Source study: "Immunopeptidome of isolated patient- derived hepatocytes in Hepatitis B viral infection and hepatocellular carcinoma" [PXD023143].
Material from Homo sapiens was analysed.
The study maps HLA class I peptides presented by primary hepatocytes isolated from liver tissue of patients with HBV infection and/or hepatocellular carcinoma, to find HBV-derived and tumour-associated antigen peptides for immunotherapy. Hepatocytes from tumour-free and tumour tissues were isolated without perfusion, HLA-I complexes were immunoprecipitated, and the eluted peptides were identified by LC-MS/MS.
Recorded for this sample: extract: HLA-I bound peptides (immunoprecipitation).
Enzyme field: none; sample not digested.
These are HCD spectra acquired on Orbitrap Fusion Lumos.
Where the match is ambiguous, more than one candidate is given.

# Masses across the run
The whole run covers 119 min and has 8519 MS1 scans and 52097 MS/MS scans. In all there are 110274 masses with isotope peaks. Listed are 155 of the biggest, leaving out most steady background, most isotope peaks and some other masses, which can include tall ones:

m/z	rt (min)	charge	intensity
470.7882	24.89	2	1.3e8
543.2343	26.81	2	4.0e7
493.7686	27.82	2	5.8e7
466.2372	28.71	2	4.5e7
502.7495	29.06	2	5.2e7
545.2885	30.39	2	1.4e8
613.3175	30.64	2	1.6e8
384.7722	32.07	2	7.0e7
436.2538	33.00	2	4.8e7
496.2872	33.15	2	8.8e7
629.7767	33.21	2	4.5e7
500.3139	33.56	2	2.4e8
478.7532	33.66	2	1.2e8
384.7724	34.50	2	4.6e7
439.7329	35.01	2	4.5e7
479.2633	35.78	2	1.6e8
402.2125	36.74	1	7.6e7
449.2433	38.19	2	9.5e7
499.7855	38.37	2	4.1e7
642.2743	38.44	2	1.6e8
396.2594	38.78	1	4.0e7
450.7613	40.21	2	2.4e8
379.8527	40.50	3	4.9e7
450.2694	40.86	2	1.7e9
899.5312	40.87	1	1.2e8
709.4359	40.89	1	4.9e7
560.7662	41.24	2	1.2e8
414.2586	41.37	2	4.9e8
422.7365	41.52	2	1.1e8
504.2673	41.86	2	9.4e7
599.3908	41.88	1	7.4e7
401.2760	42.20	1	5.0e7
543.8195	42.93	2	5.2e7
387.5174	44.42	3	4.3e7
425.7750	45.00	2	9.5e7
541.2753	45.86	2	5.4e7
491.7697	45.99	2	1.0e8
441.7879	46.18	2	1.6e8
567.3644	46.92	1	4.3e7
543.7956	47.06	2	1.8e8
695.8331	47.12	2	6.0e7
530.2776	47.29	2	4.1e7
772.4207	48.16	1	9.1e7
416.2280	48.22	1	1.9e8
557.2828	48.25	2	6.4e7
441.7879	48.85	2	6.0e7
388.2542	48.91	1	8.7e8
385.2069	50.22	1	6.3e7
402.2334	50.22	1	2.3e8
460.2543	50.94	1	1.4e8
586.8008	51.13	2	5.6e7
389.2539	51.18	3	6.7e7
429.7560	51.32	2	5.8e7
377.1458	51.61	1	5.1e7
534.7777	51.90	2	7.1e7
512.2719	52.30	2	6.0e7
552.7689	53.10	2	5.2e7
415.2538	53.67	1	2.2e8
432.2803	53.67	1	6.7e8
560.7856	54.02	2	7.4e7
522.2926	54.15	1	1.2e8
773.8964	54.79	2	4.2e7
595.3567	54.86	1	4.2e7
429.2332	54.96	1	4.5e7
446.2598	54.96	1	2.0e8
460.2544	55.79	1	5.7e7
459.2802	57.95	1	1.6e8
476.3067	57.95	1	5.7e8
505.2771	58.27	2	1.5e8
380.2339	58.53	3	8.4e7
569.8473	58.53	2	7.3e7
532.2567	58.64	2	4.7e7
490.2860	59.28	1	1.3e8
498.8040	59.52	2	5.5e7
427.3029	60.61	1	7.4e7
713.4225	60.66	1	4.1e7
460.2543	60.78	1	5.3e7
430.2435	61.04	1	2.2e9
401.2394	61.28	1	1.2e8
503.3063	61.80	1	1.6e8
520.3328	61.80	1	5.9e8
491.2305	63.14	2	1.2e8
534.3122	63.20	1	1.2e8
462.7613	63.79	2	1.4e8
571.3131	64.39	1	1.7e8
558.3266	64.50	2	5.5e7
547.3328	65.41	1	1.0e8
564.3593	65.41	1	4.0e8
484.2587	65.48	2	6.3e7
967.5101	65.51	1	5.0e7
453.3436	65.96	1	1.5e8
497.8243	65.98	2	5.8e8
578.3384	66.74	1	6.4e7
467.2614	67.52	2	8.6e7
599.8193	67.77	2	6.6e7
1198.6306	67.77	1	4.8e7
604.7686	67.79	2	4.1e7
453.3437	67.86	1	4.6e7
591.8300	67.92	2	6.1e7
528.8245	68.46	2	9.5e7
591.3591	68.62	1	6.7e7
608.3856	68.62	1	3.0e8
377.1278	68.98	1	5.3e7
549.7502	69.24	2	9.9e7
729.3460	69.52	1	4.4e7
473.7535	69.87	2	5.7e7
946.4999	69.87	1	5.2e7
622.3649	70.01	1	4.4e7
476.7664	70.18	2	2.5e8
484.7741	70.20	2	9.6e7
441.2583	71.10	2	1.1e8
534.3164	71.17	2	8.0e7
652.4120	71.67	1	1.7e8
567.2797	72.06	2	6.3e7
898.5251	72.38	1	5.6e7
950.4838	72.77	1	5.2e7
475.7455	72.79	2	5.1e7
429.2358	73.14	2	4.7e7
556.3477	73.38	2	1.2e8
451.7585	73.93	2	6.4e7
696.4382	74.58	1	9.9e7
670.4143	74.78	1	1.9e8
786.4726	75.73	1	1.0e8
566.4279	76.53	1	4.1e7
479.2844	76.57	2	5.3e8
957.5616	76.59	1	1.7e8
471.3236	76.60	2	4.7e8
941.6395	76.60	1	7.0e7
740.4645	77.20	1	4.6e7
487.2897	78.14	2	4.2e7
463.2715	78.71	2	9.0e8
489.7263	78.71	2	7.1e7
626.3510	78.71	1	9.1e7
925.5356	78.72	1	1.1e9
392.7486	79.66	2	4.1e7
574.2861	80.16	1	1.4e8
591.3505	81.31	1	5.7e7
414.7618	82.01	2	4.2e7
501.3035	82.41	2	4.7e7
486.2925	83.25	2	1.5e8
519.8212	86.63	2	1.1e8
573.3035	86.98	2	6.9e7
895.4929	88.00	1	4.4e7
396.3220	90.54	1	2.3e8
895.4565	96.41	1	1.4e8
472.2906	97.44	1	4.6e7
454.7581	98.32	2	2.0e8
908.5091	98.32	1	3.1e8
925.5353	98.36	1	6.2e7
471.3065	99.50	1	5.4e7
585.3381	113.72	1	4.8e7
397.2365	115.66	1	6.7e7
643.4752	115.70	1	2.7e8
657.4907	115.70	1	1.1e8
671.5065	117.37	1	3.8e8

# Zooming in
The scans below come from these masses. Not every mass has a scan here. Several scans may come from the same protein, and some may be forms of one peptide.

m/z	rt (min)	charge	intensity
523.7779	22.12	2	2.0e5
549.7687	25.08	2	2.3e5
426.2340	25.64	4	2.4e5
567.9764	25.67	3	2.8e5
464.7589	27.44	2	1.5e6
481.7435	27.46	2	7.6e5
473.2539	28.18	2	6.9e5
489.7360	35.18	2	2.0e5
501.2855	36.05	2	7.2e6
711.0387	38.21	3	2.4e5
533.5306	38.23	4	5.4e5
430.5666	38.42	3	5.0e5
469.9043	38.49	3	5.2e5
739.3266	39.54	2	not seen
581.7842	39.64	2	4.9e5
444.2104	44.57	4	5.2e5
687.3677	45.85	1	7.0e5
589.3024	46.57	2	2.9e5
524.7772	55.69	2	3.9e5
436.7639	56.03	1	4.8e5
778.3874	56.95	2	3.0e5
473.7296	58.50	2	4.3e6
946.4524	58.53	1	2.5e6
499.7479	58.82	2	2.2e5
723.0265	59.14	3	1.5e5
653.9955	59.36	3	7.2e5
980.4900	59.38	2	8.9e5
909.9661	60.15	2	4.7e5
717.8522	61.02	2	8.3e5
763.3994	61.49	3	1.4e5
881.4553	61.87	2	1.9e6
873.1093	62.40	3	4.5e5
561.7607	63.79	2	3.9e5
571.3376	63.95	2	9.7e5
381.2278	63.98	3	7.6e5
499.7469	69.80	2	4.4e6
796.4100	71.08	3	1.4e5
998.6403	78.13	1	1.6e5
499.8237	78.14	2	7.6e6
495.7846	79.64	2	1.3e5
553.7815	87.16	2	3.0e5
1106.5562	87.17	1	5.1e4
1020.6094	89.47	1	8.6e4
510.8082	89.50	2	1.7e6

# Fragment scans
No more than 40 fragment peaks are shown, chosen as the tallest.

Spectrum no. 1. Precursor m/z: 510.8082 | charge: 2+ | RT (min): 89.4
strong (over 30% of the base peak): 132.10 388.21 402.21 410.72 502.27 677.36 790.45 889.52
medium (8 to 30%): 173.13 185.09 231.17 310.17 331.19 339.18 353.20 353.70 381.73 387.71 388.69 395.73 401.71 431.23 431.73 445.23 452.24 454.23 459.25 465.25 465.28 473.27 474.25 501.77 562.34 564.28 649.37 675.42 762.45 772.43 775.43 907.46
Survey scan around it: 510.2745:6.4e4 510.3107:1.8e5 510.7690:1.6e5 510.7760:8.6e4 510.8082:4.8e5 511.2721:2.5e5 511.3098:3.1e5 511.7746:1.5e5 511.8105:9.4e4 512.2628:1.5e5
Explained peaks: 132.10 = y1 +I, 231.17 = y2 +V, 564.28 = b5, 677.36 = b6 +L, 339.18 = b6++, 790.45 = b7 +L, 395.73 = b7++, 889.52 = b8 +V, 772.43 = b7-H2O, 185.09 = a2, 649.37 = a6, 762.45 = a7, 465.28 = LTHL internal, 562.34 = PLTHL internal, 675.42 = PLTHLL internal
Plausible peptides:
1) DPLTHLLVI (confidence 99%)

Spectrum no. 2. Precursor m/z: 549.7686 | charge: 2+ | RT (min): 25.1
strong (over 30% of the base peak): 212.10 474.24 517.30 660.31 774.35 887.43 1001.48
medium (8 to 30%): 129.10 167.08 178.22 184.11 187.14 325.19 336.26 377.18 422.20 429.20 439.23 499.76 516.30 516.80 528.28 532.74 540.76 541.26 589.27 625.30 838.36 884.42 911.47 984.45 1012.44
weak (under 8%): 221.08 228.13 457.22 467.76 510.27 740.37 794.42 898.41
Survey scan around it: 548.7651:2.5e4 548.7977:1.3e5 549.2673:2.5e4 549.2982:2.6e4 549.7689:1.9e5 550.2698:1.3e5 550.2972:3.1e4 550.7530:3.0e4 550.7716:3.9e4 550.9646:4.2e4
Explained peaks: 474.24 = y4, 589.27 = y5 +D, 660.31 = y6 +A, 774.35 = y7 +N, 887.43 = y8 +L, 1001.48 = y9 +N, 212.10 = b2 +PN, 325.19 = b3 +L, 439.23 = b4 +N, 510.27 = b5 +A, 625.30 = b6 +D, 457.22 = y4-NH3, 984.45 = y9-NH3, 422.20 = b4-NH3, 184.11 = a2, 540.76 = p-H2O++, 541.26 = p-NH3++, 228.13 = NL internal
Plausible peptides:
1) PNLNADQRNG (confidence 99%)

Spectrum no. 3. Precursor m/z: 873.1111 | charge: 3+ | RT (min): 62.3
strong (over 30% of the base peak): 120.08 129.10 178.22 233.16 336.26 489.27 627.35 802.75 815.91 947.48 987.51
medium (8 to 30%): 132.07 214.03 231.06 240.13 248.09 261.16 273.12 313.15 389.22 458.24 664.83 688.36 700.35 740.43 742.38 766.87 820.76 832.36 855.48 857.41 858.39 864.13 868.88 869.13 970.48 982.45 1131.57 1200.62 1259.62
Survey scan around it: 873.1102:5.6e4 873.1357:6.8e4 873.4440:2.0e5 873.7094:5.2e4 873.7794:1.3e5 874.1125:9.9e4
Explained peaks: 248.09 = y2 +ND, 489.27 = y4 +KL, 688.36 = y6 +AQ, 987.51 = y9 +LGE, 1200.62 = y11 +NV, 261.16 = b2 +FI, 389.22 = b3 +Q, 947.48 = b8, 1131.57 = b10 +PS, 1259.62 = b11 +Q, 815.91 = b15++, 231.06 = y2-NH3, 857.41 = y8-NH3, 970.48 = y9-NH3, 458.24 = b4-H2O, 664.83 = b12-H2O++, 700.35 = b13-H2O++, 233.16 = a2, 273.12 = SAN internal, 313.15 = PSQ internal, 120.08 = imm F
Plausible peptides:
1) FIQSLKDDPSQSANVLGEAQKLND (confidence 90%)

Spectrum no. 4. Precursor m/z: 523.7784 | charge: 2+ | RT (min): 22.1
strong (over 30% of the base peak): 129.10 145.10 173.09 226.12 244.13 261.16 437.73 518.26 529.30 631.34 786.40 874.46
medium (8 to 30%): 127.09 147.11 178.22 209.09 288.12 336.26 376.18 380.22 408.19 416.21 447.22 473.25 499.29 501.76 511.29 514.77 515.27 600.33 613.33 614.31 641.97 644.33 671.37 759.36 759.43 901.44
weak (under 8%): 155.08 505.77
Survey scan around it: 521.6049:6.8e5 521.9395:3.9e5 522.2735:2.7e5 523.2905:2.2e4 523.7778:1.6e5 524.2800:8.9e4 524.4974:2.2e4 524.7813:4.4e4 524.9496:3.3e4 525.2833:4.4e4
Explained peaks: 147.11 = y1 +K, 261.16 = y2 +N, 376.18 = y3 +D, 447.22 = y4 +A, 518.26 = y5 +A, 631.34 = y6 +I, 759.43 = y7 +K, 380.22 = y7++, 874.46 = y8 +D, 437.73 = y8++, 473.25 = y9++ +A, 173.09 = b2 +TA, 288.12 = b3 +D, 416.21 = b4 +K, 529.30 = b5 +I, 600.33 = b6 +A, 671.37 = b7 +A, 786.40 = b8 +D, 129.10 = y1-H2O, 244.13 = y2-NH3, 613.33 = y6-H2O, 614.31 = y6-NH3, 155.08 = b2-H2O, 511.29 = b5-H2O, 145.10 = a2, 514.77 = p-H2O++, 515.27 = p-NH3++
Plausible peptides:
1) TADKIAADNK (confidence 99%)

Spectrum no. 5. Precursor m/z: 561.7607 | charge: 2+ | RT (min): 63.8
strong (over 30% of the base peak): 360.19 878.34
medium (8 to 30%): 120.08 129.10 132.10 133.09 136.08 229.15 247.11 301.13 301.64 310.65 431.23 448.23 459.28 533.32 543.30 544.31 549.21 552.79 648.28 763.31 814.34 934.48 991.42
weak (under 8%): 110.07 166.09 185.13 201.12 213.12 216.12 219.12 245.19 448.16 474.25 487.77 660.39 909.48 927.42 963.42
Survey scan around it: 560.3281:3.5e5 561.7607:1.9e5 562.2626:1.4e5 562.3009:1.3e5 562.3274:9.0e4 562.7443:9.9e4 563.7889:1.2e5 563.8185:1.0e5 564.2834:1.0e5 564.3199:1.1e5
Explained peaks: 132.10 = y1 +L, 245.19 = y2 +L, 301.13 = b2 +HY, 448.16 = b3 +M(+15.99), 549.21 = b4 +T, 648.28 = b5 +V, 763.31 = b6 +D, 878.34 = b7 +D, 991.42 = b8 +L, 814.34 = b7-CH4SO, 927.42 = b8-CH4SO, 963.42 = a8, 201.12 = TV internal, 110.07 = imm H, 136.08 = imm Y
Plausible peptides:
1) HYM(+15.99)TVDDLL (confidence 99%)

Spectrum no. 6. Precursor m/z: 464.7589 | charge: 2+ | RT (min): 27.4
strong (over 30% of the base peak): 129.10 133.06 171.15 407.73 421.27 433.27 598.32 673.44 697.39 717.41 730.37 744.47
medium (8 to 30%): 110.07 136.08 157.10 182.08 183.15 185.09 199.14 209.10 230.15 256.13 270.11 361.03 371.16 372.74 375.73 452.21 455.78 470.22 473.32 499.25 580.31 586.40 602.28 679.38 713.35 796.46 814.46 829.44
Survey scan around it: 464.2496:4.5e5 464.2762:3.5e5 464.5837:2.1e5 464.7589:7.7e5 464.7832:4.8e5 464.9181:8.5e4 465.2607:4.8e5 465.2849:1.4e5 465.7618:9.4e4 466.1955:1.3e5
Explained peaks: 133.06 = y1 +N, 602.28 = y6, 730.37 = y7 +K, 829.44 = y8 +V, 199.14 = b2 +VV, 697.39 = b7, 796.46 = b8 +V, 713.35 = y7-NH3, 679.38 = b7-H2O, 171.15 = a2, 270.11 = PGD internal, 371.16 = PGDT internal, 470.22 = PGDTV internal
Plausible peptides:
1) VVKPGDTVN (confidence 99%)

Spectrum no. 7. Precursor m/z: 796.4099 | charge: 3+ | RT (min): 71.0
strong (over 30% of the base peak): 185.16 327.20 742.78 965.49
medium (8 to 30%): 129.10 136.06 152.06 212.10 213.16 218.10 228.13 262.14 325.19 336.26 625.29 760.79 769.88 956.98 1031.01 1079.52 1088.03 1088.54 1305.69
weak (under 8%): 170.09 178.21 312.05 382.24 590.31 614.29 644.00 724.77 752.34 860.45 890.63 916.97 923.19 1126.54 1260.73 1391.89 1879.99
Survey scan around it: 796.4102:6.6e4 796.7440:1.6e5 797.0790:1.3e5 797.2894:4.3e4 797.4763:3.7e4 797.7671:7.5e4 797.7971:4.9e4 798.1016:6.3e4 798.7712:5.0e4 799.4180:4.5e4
Explained peaks: 262.14 = y2 +KD, 590.31 = y5 +QSL, 1305.69 = y11, 916.97 = y16++, 965.49 = y17++ +P, 1031.01 = y18++ +M, 1088.03 = y19++ +N, 213.16 = b2 +VL, 327.20 = b3 +N, 956.98 = y17-NH3++, 1079.52 = y19-NH3++, 185.16 = a2, 212.10 = PN internal, 228.13 = LN internal, 325.19 = PNL internal, 625.29 = PNLNAD internal, 1088.54 = y19++ M+1
Plausible peptides:
1) VLNMPNLNADQRNGFIQSLKD (confidence 90%)

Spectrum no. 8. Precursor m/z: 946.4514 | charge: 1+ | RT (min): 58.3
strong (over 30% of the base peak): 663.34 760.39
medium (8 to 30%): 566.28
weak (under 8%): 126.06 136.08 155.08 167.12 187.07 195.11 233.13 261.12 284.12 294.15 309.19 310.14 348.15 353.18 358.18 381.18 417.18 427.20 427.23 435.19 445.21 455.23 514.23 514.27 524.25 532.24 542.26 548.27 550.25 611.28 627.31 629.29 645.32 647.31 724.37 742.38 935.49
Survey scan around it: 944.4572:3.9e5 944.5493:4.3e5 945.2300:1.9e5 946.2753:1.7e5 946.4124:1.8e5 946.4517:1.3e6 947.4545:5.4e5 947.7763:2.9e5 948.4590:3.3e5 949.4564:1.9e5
Explained peaks: 566.28 = y5, 663.34 = y6 +P, 760.39 = y7 +P, 187.07 = b2 +DA, 284.12 = b3 +P, 381.18 = b4 +P, 548.27 = y5-H2O, 645.32 = y6-H2O, 742.38 = y7-H2O, 353.18 = a4, 167.12 = PP-CO internal, 195.11 = PP internal, 233.13 = PY-CO internal, 261.12 = PY internal, 348.15 = PYS internal, 358.18 = PPY internal, 435.19 = PYSS internal, 445.21 = PPYS internal, 455.23 = PPPY internal, 532.24 = PPYSS internal, 542.26 = PPPYS internal, 629.29 = PPPYSS internal, 136.08 = imm Y
Plausible peptides:
1) DAPPPYSSI (confidence 90%)

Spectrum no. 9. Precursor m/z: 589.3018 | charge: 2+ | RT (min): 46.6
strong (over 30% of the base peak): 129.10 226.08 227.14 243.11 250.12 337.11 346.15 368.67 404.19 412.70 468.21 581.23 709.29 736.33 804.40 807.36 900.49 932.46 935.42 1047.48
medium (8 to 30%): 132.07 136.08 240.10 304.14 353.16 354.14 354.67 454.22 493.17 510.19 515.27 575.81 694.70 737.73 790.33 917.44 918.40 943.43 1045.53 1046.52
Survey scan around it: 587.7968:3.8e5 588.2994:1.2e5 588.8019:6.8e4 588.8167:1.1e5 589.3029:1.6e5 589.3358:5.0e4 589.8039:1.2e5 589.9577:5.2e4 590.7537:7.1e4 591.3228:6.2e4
Explained peaks: 900.49 = y7, 804.40 = b6, 932.46 = b7 +Q, 1046.52 = b8 +N, 1045.53 = y8-H2O, 250.12 = a2, 136.08 = imm Y
Plausible peptides:
1) NYQRIEQNL (confidence 99%)

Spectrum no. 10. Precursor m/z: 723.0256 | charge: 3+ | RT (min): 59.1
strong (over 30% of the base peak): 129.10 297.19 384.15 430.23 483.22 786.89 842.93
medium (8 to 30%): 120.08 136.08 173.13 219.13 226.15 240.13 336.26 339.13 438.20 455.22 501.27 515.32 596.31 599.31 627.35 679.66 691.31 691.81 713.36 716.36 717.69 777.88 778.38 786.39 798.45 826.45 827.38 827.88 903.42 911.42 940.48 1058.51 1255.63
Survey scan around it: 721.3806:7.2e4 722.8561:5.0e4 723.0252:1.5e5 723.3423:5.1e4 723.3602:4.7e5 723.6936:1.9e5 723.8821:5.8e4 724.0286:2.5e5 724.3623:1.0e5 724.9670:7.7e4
Explained peaks: 430.23 = y4, 501.27 = y5 +A, 716.36 = y7 +SQ, 1058.51 = y10 +LND, 786.39 = y15++, 842.93 = y16++ +L, 384.15 = b4, 483.22 = b5 +V, 596.31 = b6 +L, 777.88 = y15-NH3++, 940.48 = y18-H2O++, 455.22 = a5, 297.19 = APK internal, 778.38 = y15-NH3++ M+1, 786.89 = y15++ M+1
Plausible peptides:
1) (-17.03)-QSANVLGEAQKLNDSQAPKAD (confidence 90%)

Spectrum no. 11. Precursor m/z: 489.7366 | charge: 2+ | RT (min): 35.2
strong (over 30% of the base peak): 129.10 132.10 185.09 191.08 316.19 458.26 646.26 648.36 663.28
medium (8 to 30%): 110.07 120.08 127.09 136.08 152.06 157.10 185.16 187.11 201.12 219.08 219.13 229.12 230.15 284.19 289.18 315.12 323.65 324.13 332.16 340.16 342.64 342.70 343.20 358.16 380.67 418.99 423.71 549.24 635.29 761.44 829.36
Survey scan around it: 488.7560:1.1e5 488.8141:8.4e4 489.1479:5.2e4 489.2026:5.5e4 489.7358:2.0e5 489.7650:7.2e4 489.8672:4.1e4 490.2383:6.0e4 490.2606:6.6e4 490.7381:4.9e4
Explained peaks: 132.10 = y1 +L, 219.13 = y2 +S, 316.19 = y3 +P, 340.16 = b3 +NPQ, 663.28 = b6 +HGE, 380.67 = b7++ +P, 201.12 = y2-H2O, 423.71 = y8-H2O++, 646.26 = b6-NH3, 829.36 = b8-H2O, 635.29 = a6, 324.13 = HGE internal, 549.24 = PQHGE internal, 110.07 = imm H
Plausible peptides:
1) NPQHGEPSL (confidence 95%)

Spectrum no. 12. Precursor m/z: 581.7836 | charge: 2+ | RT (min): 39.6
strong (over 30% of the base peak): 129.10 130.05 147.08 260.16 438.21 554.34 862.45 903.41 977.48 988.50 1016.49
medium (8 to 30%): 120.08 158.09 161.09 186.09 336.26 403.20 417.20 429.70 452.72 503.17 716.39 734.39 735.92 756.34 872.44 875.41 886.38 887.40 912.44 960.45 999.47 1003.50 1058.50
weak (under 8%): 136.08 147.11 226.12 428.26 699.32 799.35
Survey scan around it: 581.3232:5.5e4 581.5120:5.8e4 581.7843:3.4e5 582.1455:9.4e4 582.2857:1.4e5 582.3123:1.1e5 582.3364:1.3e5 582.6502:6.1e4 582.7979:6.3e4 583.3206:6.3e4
Explained peaks: 147.08 = y1 +Q, 260.16 = y2 +I, 734.39 = y6, 862.45 = y7 +Q, 977.48 = y8 +D, 186.09 = b2 +NA, 699.32 = b6, 756.34 = b7 +G, 903.41 = b8 +F, 1016.49 = b9 +I, 130.05 = y1-NH3, 960.45 = y8-NH3, 886.38 = b8-NH3, 999.47 = b9-NH3, 158.09 = a2, 875.41 = a8, 988.50 = a9, 120.08 = imm F
Plausible peptides:
1) NADQRNGFIQ (confidence 99%)

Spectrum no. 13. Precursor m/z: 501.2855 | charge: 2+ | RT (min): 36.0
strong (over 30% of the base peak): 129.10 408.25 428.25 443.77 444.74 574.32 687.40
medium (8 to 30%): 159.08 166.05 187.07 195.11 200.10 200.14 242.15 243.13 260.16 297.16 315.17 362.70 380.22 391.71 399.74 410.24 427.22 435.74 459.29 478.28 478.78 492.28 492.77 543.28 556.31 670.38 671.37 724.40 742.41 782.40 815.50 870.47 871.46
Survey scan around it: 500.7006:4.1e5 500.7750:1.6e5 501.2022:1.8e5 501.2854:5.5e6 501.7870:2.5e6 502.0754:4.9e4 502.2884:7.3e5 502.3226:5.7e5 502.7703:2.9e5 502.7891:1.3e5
Explained peaks: 260.16 = y2 +QI, 459.29 = y4 +KA, 574.32 = y5 +D, 687.40 = y6 +L, 815.50 = y7 +K, 408.25 = y7++, 443.77 = y8++ +A, 187.07 = b2 +DA, 315.17 = b3 +K, 428.25 = b4 +L, 543.28 = b5 +D, 671.37 = b6 +K, 742.41 = b7 +A, 870.47 = b8 +Q, 435.74 = b8++, 242.15 = y2-H2O, 243.13 = y2-NH3, 556.31 = y5-H2O, 670.38 = y6-NH3, 399.74 = y7-NH3++, 297.16 = b3-H2O, 410.24 = b4-H2O, 724.40 = b7-H2O, 362.70 = b7-H2O++, 427.22 = b8-NH3++, 159.08 = a2, 492.28 = p-H2O++, 492.77 = p-NH3++, 200.10 = AQ internal, 200.14 = AK internal
Plausible peptides:
1) DAKLDKAQI (confidence 99%)

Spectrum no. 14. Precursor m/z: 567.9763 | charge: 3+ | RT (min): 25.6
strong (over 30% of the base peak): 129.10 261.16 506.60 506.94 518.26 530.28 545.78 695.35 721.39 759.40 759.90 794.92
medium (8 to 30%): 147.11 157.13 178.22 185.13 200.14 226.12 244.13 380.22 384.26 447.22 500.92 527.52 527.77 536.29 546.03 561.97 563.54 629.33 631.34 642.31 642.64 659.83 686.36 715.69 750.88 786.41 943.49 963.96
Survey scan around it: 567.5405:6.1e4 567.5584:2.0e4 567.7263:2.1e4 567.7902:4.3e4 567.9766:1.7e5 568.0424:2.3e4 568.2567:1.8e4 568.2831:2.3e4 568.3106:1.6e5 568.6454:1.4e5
Against scan 4, this peptide measures about 655.36 Da heavier. The peaks in common include scan 4's y1, y2, y4, y5, y6 and y7++. Shifted by that mass: that scan's b3 to 943.49 (b10 here).
Explained peaks: 147.11 = y1 +K, 261.16 = y2 +N, 447.22 = y4 +AD, 518.26 = y5 +A, 631.34 = y6 +I, 380.22 = y7++ +K, 659.83 = y13++, 695.35 = y14++ +A, 759.40 = y15++ +K, 506.60 = y15+++, 794.92 = y16++ +A, 530.28 = y16+++, 185.13 = b2 +IA, 384.26 = b4 +KA, 943.49 = b10, 536.29 = b11++ +K, 721.39 = b15++, 129.10 = y1-H2O, 244.13 = y2-NH3, 750.88 = y15-NH3++, 786.41 = y16-NH3++, 157.13 = a2, 561.97 = p-H2O+++, 200.14 = AK internal, 506.94 = y15+++ M+1, 759.90 = y15++ M+1
Plausible peptides:
1) IAKANGTTADKIAADNK (confidence 99%)

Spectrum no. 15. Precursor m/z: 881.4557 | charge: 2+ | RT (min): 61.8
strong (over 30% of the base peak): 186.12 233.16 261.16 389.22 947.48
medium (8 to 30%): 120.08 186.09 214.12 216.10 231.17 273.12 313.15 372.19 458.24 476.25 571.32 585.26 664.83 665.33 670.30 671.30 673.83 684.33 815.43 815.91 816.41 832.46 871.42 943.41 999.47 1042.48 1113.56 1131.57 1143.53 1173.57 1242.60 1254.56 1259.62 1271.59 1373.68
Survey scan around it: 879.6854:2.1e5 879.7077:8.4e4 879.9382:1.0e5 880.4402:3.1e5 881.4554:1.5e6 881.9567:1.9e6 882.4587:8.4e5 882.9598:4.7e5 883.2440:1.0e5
Against scan 3, the neutral mass is about 855.41 Da lighter. The peaks in common include that scan's b2, b3, b8, b10, b11 and b15++.
Explained peaks: 231.17 = y2 +VL, 815.43 = y8, 1173.57 = y11 +KDD, 1373.68 = y13 +SL, 261.16 = b2 +FI, 389.22 = b3 +Q, 476.25 = b4 +S, 832.46 = b7 +LKD, 947.48 = b8 +D, 1131.57 = b10 +PS, 1259.62 = b11 +Q, 673.83 = b12++ +S, 815.91 = b15++ +ANV, 372.19 = b3-NH3, 458.24 = b4-H2O, 571.32 = b5-H2O, 1113.56 = b10-H2O, 1242.60 = b11-NH3, 664.83 = b12-H2O++, 233.16 = a2, 186.09 = AN internal, 186.12 = NV-CO internal, 214.12 = NV internal, 216.10 = QS internal, 273.12 = SAN internal, 313.15 = PSQ internal, 585.26 = PSQSAN internal, 120.08 = imm F, 665.33 = b12-H2O++ M+1, 816.41 = b15++ M+1
Plausible peptides:
1) FIQSLKDDPSQSANVL (confidence 99%)

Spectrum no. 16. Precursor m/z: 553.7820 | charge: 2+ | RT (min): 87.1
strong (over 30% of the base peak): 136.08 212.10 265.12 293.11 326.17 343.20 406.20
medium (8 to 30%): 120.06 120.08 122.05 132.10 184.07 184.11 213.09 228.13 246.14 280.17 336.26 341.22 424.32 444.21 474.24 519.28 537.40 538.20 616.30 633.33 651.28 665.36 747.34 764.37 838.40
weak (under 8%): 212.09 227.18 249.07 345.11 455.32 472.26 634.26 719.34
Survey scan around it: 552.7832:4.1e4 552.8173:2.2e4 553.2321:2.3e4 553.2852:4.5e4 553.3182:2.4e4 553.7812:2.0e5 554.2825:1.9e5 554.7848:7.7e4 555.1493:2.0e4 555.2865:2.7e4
Explained peaks: 132.10 = y1 +L, 246.14 = y2 +N, 343.20 = y3 +P, 474.24 = y4 +M, 293.11 = b2 +YE, 406.20 = b3 +I, 519.28 = b4 +L, 633.33 = b5 +N, 764.37 = b6 +M, 228.13 = y2-H2O, 326.17 = y3-NH3, 616.30 = b5-NH3, 747.34 = b6-NH3, 265.12 = a2, 184.11 = PN-CO internal, 212.10 = PN internal, 227.18 = IL internal, 341.22 = ILN internal, 472.26 = ILNM internal, 136.08 = imm Y
Plausible peptides:
1) YEILNMPNL (confidence 99%)

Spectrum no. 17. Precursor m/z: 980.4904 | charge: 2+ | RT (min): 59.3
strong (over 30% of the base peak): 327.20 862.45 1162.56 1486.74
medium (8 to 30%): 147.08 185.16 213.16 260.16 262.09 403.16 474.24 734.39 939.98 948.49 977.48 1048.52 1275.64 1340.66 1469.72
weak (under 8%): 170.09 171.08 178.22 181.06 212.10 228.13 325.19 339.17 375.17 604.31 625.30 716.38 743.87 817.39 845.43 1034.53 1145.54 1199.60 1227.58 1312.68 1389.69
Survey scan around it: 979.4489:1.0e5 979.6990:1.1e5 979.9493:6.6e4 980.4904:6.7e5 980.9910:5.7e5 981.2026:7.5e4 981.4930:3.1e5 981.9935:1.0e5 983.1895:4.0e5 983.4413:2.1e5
Against scan 7, this peptide measures about 427.24 Da lighter. Shared peaks include scan 7's b2 and b3. Moved by the same mass, divided by the ion's charge: that scan's y18++ to 817.39 (y14++ here).
Explained peaks: 147.08 = y1 +Q, 260.16 = y2 +I, 734.39 = y6, 862.45 = y7 +Q, 977.48 = y8 +D, 1048.52 = y9 +A, 1162.56 = y10 +N, 1275.64 = y11 +L, 1389.69 = y12 +N, 1486.74 = y13 +P, 743.87 = y13++, 817.39 = y14++ +M(+15.99), 213.16 = b2 +VL, 327.20 = b3 +N, 474.24 = b4 +M(+15.99), 845.43 = y7-NH3, 1145.54 = y10-NH3, 1469.72 = y13-NH3, 1034.53 = b10-CH4SO, 185.16 = a2, 948.49 = p-CH4SO++, 212.10 = PN internal, 228.13 = LN internal, 262.09 = NM(+15.99) internal, 325.19 = PNL internal, 375.17 = LNM(+15.99) internal, 625.30 = PNLNAD internal
Plausible peptides:
1) VLNM(+15.99)PNLNADQRNGFIQ (confidence 99%)

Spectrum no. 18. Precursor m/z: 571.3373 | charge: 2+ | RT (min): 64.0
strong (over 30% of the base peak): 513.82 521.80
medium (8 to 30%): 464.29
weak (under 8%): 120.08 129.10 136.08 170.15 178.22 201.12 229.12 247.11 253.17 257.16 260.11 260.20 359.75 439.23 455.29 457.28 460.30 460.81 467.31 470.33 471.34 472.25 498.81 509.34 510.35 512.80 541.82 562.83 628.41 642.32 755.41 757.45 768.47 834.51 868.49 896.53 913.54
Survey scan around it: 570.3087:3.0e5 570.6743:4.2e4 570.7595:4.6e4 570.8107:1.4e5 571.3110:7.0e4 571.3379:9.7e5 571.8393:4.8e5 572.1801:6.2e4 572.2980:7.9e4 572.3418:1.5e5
Explained peaks: 628.41 = y5, 757.45 = y6 +E, 457.28 = y7++ +R, 513.82 = y8++ +L, 229.12 = b2 +DL, 642.32 = b5 +REQ, 755.41 = b6 +I, 868.49 = b7 +L, 512.80 = b8++ +R, 257.16 = y2-NH3, 896.53 = y7-NH3, 201.12 = a2, 562.83 = p-NH3++
Plausible peptides:
1) DLREQILRV (confidence 99%)

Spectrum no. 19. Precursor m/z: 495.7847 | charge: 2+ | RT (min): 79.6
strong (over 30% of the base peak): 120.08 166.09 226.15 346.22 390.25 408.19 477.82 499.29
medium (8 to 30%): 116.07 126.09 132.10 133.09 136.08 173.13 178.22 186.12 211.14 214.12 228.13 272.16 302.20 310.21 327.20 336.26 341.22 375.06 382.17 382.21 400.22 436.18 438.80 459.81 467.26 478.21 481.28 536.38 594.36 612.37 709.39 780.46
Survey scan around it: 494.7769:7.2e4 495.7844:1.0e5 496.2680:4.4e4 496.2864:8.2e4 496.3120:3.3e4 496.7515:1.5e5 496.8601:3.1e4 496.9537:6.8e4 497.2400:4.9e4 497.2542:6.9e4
Explained peaks: 166.09 = y1 +F, 228.13 = b2 +VQ, 400.22 = b4 +TA, 499.29 = b5 +V, 612.37 = b6 +I, 382.21 = b4-H2O, 481.28 = b5-H2O, 594.36 = b6-H2O, 709.39 = b7-NH3, 272.16 = TAV internal, 327.20 = VIN internal, 120.08 = imm F
Plausible peptides:
1) VQTAVINVF (confidence 90%)

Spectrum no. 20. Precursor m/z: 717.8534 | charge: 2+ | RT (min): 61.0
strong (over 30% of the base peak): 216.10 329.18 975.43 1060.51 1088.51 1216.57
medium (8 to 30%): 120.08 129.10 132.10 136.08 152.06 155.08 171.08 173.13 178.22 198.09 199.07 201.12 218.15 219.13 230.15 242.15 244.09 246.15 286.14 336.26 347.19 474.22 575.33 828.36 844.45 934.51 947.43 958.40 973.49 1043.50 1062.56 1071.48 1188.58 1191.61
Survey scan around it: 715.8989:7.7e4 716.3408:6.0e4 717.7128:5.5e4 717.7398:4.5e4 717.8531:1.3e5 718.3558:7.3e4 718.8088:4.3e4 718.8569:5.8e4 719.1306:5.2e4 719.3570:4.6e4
Explained peaks: 132.10 = y1 +L, 219.13 = y2 +S, 347.19 = y3 +Q, 934.51 = y8, 1062.56 = y9 +Q, 1191.61 = y10 +E, 244.09 = b2 +NE, 828.36 = b7, 975.43 = b8 +F, 1088.51 = b9 +I, 1216.57 = b10 +Q, 201.12 = y2-H2O, 329.18 = y3-H2O, 958.40 = b8-NH3, 1071.48 = b9-NH3, 216.10 = a2, 947.43 = a8, 1060.51 = a9, 1188.58 = a10, 242.15 = IQ internal, 120.08 = imm F
Plausible peptides:
1) NEEQRNGFIQSL (confidence 99%)

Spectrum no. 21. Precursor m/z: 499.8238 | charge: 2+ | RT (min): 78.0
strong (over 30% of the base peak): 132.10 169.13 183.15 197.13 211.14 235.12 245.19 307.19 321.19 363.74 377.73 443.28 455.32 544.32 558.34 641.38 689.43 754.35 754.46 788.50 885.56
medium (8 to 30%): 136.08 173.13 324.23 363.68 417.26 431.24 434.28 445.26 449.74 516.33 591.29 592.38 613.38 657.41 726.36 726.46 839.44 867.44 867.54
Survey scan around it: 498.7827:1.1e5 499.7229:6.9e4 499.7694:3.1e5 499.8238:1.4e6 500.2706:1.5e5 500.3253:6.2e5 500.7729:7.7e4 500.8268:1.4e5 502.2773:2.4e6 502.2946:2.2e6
Explained peaks: 132.10 = y1 +I, 245.19 = y2 +L, 455.32 = y4 +PI, 592.38 = y5 +H, 689.43 = y6 +P, 788.50 = y7 +V, 885.56 = y8 +P, 443.28 = y8++, 211.14 = b2 +LP, 544.32 = b5 +VPH, 641.38 = b6 +P, 321.19 = b6++, 754.46 = b7 +I, 377.73 = b7++, 867.54 = b8 +L, 434.28 = b8++, 183.15 = a2, 516.33 = a5, 613.38 = a6, 726.46 = a7, 169.13 = PV-CO internal, 197.13 = PV internal, 235.12 = PH internal, 324.23 = PIL internal, 431.24 = PVPH internal, 445.26 = PHPI internal, 558.34 = PHPIL internal
Plausible peptides:
1) LPVPHPILI (confidence 99%)

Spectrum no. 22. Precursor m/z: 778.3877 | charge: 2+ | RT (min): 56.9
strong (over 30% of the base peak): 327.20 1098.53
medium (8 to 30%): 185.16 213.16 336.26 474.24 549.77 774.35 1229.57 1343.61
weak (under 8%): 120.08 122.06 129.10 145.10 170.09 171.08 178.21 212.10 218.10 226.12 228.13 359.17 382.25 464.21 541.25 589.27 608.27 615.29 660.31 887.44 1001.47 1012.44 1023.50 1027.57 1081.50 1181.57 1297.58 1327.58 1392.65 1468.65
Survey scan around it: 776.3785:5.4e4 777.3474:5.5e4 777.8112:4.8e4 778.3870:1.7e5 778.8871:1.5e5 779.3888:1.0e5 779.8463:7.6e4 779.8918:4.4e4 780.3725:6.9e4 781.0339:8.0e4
Compared with scan 2, this peptide measures about 457.24 Da heavier. Shared peaks include scan 2's y4, y5, y6, y7, y8 and y9.
Explained peaks: 474.24 = y4, 589.27 = y5 +D, 660.31 = y6 +A, 774.35 = y7 +N, 887.44 = y8 +L, 1001.47 = y9 +N, 1098.53 = y10 +P, 549.77 = y10++, 1229.57 = y11 +M, 615.29 = y11++, 1343.61 = y12 +N, 213.16 = b2 +VL, 327.20 = b3 +N, 1081.50 = y10-NH3, 541.25 = y10-NH3++, 185.16 = a2, 212.10 = PN internal, 228.13 = LN internal, 359.17 = LNM internal
Plausible peptides:
1) VLNMPNLNADQRNG (confidence 99%)

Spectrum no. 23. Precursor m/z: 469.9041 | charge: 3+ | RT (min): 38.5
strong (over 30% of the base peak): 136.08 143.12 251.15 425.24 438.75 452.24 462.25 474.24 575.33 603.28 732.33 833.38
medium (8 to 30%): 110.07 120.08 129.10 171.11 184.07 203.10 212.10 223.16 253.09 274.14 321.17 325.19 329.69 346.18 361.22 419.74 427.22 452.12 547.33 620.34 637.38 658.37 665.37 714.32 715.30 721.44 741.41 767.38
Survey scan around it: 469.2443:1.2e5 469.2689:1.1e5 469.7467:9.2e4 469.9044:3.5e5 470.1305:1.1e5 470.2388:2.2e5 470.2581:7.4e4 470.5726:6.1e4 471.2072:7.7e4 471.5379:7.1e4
Explained peaks: 346.18 = y3 +RNG, 474.24 = y4 +Q, 603.28 = y5 +E, 732.33 = y6 +E, 833.38 = y7 +T, 251.15 = b2 +HL, 462.25 = b4 +PN, 575.33 = b5 +L, 714.32 = y6-H2O, 715.30 = y6-NH3, 658.37 = b6-H2O, 329.69 = b6-H2O++, 223.16 = a2, 547.33 = a5, 212.10 = PN internal, 325.19 = LPN internal, 110.07 = imm H
Plausible peptides:
1) HLPNLTEEQRNG (confidence 99%)

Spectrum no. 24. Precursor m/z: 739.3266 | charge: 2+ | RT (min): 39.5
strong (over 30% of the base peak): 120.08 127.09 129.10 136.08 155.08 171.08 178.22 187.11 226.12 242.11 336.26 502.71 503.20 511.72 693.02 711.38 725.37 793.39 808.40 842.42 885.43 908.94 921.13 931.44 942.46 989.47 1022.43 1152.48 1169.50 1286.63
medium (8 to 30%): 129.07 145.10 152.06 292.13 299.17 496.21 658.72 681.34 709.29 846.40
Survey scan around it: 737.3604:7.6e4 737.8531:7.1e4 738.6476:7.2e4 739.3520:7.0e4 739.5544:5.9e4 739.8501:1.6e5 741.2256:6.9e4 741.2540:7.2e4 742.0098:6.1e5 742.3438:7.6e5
Explained peaks: none
Plausible peptides: unidentified

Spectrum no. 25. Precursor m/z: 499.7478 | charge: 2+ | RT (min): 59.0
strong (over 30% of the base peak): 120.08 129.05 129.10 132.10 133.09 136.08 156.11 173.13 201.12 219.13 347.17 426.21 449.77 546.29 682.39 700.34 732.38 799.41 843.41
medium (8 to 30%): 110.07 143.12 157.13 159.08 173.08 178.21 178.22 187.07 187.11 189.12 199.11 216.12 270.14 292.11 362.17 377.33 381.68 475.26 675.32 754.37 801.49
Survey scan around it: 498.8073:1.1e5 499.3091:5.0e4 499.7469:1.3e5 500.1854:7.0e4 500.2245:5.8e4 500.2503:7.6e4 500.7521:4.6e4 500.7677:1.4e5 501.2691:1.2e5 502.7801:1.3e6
Explained peaks: 132.10 = y1 +I, 219.13 = y2 +S, 199.11 = b2 +TP, 362.17 = b3 +Y, 475.26 = b4 +I, 546.29 = b5 +A, 201.12 = y2-H2O, 675.32 = b6-H2O, 136.08 = imm Y
Plausible peptides:
1) TPYIAM(+15.99)SSI (confidence 98%)

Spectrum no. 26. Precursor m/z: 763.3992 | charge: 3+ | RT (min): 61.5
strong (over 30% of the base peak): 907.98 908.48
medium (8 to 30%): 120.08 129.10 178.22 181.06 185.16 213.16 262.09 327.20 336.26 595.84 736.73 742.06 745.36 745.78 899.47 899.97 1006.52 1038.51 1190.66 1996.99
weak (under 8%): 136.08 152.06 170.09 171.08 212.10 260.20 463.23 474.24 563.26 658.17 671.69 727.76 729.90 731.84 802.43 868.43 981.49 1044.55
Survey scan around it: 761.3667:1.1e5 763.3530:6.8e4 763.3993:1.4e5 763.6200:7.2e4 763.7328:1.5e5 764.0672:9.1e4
Against scan 17, this peptide measures about 328.21 Da heavier. Shared peaks include scan 17's b2, b3 and b4. Moved by the same mass, divided by the ion's charge: that scan's y7 to 1190.66 (y10 here), y13++ to 907.98 (y16++ here), y14++ to 981.49 (y17++ here).
Explained peaks: 260.20 = y2 +LK, 1190.66 = y10, 595.84 = y10++, 802.43 = y14++, 907.98 = y16++ +PN, 981.49 = y17++ +M(+15.99), 213.16 = b2 +VL, 327.20 = b3 +N, 474.24 = b4 +M(+15.99), 129.10 = y1-H2O, 899.47 = y16-NH3++, 185.16 = a2, 742.06 = p-CH4SO+++, 120.08 = imm F, 899.97 = y16-NH3++ M+1, 908.48 = y16++ M+1
Plausible peptides:
1) VLNM(+15.99)PNLNADQRNGFIQSLK (confidence 90%)

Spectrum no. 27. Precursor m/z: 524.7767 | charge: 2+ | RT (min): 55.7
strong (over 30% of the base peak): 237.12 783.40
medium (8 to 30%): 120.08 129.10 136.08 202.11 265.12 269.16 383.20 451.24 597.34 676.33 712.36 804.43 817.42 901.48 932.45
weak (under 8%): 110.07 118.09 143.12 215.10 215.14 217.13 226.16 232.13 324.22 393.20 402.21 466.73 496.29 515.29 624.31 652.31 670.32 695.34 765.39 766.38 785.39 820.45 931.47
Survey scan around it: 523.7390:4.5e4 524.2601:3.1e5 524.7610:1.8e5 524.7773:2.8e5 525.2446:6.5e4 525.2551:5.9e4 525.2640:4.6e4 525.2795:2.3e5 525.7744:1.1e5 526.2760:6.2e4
Explained peaks: 118.09 = y1 +V, 232.13 = y2 +N, 676.33 = y6, 804.43 = y7 +K, 901.48 = y8 +P, 451.24 = y8++, 817.42 = b7, 931.47 = b8 +N, 215.10 = y2-NH3, 217.13 = a2, 120.08 = imm F, 136.08 = imm Y
Plausible peptides:
1) FPKPPSYNV (confidence 99%)
Probably co-isolated: TYADTLNHL, 2+, precursor 524.26. Ions: 265.12 = b2, 269.16 = y2, 383.20 = y3, 496.29 = y4, 597.34 = y5, 712.36 = y6, 783.40 = y7

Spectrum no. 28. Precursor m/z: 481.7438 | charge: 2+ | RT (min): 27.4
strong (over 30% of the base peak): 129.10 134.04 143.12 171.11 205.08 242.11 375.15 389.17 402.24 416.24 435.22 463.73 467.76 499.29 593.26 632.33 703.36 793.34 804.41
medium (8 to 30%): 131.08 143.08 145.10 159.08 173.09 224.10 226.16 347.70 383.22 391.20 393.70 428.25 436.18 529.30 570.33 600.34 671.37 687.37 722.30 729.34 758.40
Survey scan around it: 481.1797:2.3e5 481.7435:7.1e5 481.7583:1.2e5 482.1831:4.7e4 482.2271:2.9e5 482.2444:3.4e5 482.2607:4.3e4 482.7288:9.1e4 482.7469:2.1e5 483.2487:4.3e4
Explained peaks: 134.04 = y1 +D, 205.08 = y2 +A, 632.33 = y6, 703.36 = y7 +A, 804.41 = y8 +T, 159.08 = b2 +GT, 687.37 = b7, 758.40 = b8 +A, 499.29 = y5-H2O, 393.70 = y8-H2O++, 242.11 = b3-H2O, 131.08 = a2, 389.17 = TTAD internal, 428.25 = ADKI internal
Plausible peptides:
1) GTTADKIAAD (confidence 99%)
Probably co-isolated: GLAEDSPKM(+15.99), 2+, precursor 482.23. Ions: 171.11 = b2, 391.20 = y3, 593.26 = y5, 722.30 = y6, 793.34 = y7

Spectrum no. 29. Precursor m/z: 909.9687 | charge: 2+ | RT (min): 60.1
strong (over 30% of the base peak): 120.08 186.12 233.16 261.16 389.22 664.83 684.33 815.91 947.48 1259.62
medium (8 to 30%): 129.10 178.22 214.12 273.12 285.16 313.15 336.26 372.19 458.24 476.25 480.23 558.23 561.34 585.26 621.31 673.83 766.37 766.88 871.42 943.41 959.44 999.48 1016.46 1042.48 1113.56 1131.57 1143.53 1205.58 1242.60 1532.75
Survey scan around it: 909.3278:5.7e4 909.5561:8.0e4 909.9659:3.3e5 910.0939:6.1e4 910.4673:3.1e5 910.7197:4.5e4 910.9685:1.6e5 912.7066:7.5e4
Against scan 15, the neutral mass is about 57.03 Da heavier. Recurring here: that scan's b2, b3, b4, b8, b10, b11, b12++ and b15++.
Explained peaks: 261.16 = b2 +FI, 389.22 = b3 +Q, 476.25 = b4 +S, 947.48 = b8, 1131.57 = b10 +PS, 1259.62 = b11 +Q, 673.83 = b12++ +S, 766.37 = b14++ +AN, 815.91 = b15++ +V, 372.19 = b3-NH3, 458.24 = b4-H2O, 1113.56 = b10-H2O, 1242.60 = b11-NH3, 621.31 = b11-H2O++, 664.83 = b12-H2O++, 233.16 = a2, 186.12 = NV-CO internal, 214.12 = NV internal, 273.12 = SAN internal, 285.16 = ANV internal, 313.15 = PSQ internal, 585.26 = PSQSAN internal, 120.08 = imm F, 766.88 = b14++ M+1
Plausible peptides:
1) FIQSLKDDPSQSANVLG (confidence 98%)

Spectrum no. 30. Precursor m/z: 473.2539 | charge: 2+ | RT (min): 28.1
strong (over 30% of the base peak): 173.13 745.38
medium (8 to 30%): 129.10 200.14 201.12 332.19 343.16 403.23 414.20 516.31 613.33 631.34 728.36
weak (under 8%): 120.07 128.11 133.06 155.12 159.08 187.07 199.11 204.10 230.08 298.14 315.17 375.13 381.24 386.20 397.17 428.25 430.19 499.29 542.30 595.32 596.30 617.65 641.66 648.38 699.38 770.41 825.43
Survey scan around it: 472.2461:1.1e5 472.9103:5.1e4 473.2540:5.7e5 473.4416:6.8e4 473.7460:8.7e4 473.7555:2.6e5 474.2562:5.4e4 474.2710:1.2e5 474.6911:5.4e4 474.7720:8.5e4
Explained peaks: 133.06 = y1 +N, 204.10 = y2 +A, 332.19 = y3 +K, 403.23 = y4 +A, 516.31 = y5 +I, 631.34 = y6 +D, 745.38 = y7 +N, 201.12 = b2 +TV, 315.17 = b3 +N, 430.19 = b4 +D, 187.07 = y2-NH3, 386.20 = y4-NH3, 499.29 = y5-NH3, 613.33 = y6-H2O, 728.36 = y7-NH3, 298.14 = b3-NH3, 596.30 = b6-H2O, 173.13 = a2, 200.14 = AK internal, 230.08 = ND internal, 343.16 = NDI internal, 414.20 = NDIA internal, 428.25 = DIAK internal
Plausible peptides:
1) TVNDIAKAN (confidence 99%)

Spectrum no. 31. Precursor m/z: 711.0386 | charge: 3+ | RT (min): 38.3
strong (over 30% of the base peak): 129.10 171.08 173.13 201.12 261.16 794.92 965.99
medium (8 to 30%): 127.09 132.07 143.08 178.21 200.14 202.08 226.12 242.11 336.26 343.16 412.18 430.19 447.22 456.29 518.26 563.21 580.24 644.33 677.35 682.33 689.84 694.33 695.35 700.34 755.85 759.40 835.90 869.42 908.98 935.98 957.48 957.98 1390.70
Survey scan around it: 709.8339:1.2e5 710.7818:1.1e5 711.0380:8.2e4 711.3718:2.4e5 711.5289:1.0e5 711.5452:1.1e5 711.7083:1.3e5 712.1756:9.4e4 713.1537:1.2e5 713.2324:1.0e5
Against scan 14, the neutral mass is about 429.19 Da heavier. The peaks in common include that scan's y2, y4, y5, y14++, y15++ and y16++. Moved by the same mass, divided by the ion's charge: scan 14's b15++ to 935.98 (b19++ here).
Explained peaks: 261.16 = y2 +NK, 447.22 = y4 +AD, 518.26 = y5 +A, 695.35 = y14++, 759.40 = y15++ +K, 794.92 = y16++ +A, 908.98 = y18++ +DI, 965.99 = y19++ +N, 644.33 = y19+++, 201.12 = b2 +TV, 430.19 = b4 +ND, 935.98 = b19++, 129.10 = y1-H2O, 957.48 = y19-NH3++, 412.18 = b4-H2O, 173.13 = a2, 143.08 = AA internal, 200.14 = AK internal, 343.16 = NDI internal, 957.98 = y19-NH3++ M+1
Plausible peptides:
1) TVNDIAKANGTTADKIAADNK (confidence 90%)

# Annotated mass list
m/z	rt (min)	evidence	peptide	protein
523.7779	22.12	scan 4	TADKIAADNK	spa of Staphylococcus aureus, a contaminant
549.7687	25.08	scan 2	PNLNADQRNG	spa of Staphylococcus aureus, a contaminant
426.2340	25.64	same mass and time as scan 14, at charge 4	IAKANGTTADKIAADNK	spa of Staphylococcus aureus, a contaminant
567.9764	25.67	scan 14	IAKANGTTADKIAADNK	spa of Staphylococcus aureus, a contaminant
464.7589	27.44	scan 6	VVKPGDTVN	spa of Staphylococcus aureus, a contaminant
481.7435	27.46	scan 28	GTTADKIAAD	spa of Staphylococcus aureus, a contaminant
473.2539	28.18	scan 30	TVNDIAKAN	spa of Staphylococcus aureus, a contaminant
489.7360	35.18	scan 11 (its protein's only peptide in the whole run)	NPQHGEPSL	MST1 (rests on one peptide)
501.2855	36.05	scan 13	DAKLDKAQI	HSPA1A (or a close relative)
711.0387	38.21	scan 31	TVNDIAKANGTTADKIAADNK	spa of Staphylococcus aureus, a contaminant
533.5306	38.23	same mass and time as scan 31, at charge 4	TVNDIAKANGTTADKIAADNK	spa of Staphylococcus aureus, a contaminant
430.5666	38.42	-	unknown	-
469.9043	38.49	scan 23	HLPNLTEEQRNG	spa of Staphylococcus aureus, a contaminant
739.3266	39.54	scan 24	unknown	-
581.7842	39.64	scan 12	NADQRNGFIQ	spa of Staphylococcus aureus, a contaminant
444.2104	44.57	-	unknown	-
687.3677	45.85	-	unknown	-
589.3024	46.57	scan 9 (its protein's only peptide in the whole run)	NYQRIEQNL	ULK2 (rests on one peptide)
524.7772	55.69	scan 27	FPKPPSYNV	NDFIP1
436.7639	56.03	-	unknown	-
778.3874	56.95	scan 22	VLNMPNLNADQRNG	spa of Staphylococcus aureus, a contaminant
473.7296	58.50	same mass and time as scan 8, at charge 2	DAPPPYSSI	NDFIP1
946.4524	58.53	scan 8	DAPPPYSSI	NDFIP1
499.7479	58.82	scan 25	TPYIAM(+15.99)SSI	ABCA9
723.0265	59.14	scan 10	(-17.03)-QSANVLGEAQKLNDSQAPKAD	spa of Staphylococcus aureus, a contaminant
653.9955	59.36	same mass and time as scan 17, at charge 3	VLNM(+15.99)PNLNADQRNGFIQ	spa of Staphylococcus aureus, a contaminant
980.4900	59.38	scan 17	VLNM(+15.99)PNLNADQRNGFIQ	spa of Staphylococcus aureus, a contaminant
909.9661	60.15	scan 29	FIQSLKDDPSQSANVLG	spa of Staphylococcus aureus, a contaminant
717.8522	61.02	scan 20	NEEQRNGFIQSL	spa of Staphylococcus aureus, a contaminant
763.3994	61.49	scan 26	VLNM(+15.99)PNLNADQRNGFIQSLK	spa of Staphylococcus aureus, a contaminant
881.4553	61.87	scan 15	FIQSLKDDPSQSANVL	spa of Staphylococcus aureus, a contaminant
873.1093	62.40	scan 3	FIQSLKDDPSQSANVLGEAQKLND	spa of Staphylococcus aureus, a contaminant
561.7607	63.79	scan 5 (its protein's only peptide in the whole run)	HYM(+15.99)TVDDLL	PPFIBP1 (rests on one peptide)
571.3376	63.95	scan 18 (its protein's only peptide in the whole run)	DLREQILRV	RAP1A (or a close relative) (rests on one peptide)
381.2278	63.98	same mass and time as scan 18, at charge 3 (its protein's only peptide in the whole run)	DLREQILRV	RAP1A (or a close relative) (rests on one peptide)
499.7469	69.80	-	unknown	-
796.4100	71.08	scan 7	VLNMPNLNADQRNGFIQSLKD	spa of Staphylococcus aureus, a contaminant
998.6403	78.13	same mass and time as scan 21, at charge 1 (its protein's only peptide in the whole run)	LPVPHPILI	HID1 (rests on one peptide)
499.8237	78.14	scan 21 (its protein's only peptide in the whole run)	LPVPHPILI	HID1 (rests on one peptide)
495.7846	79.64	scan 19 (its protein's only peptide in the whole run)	VQTAVINVF	PRR5L (rests on one peptide)
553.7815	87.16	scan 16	YEILNMPNL	spa of Staphylococcus aureus, a contaminant
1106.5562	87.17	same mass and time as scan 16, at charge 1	YEILNMPNL	spa of Staphylococcus aureus, a contaminant
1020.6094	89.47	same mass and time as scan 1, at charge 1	DPLTHLLVI	ABCA9
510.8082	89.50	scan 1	DPLTHLLVI	ABCA9

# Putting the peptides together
- Scans 1 and 25: 2 peptides of ATP-binding cassette sub-family A member 9 (ABCA9, Q8IUA7). These scans cover residues 911-919 and 1037-1045 of its 1624 residues.
- Scans 2, 3, 4, 6, 7, 10, 12, 14, 15, 16, 17, 20, 22, 23, 26, 28, 29, 30 and 31: 19 peptides of Immunoglobulin G-binding protein A (spa, P38507, Staphylococcus aureus), a common contaminant. These scans cover residues 50-94, 109-129, 287-298 and 416-442 of its 508 residues.
- Scans 8 and 27: 2 peptides of NEDD4 family-interacting protein 1 (NDFIP1, Q9BT67). These scans cover residues 37-45 and 61-69 of its 221 residues.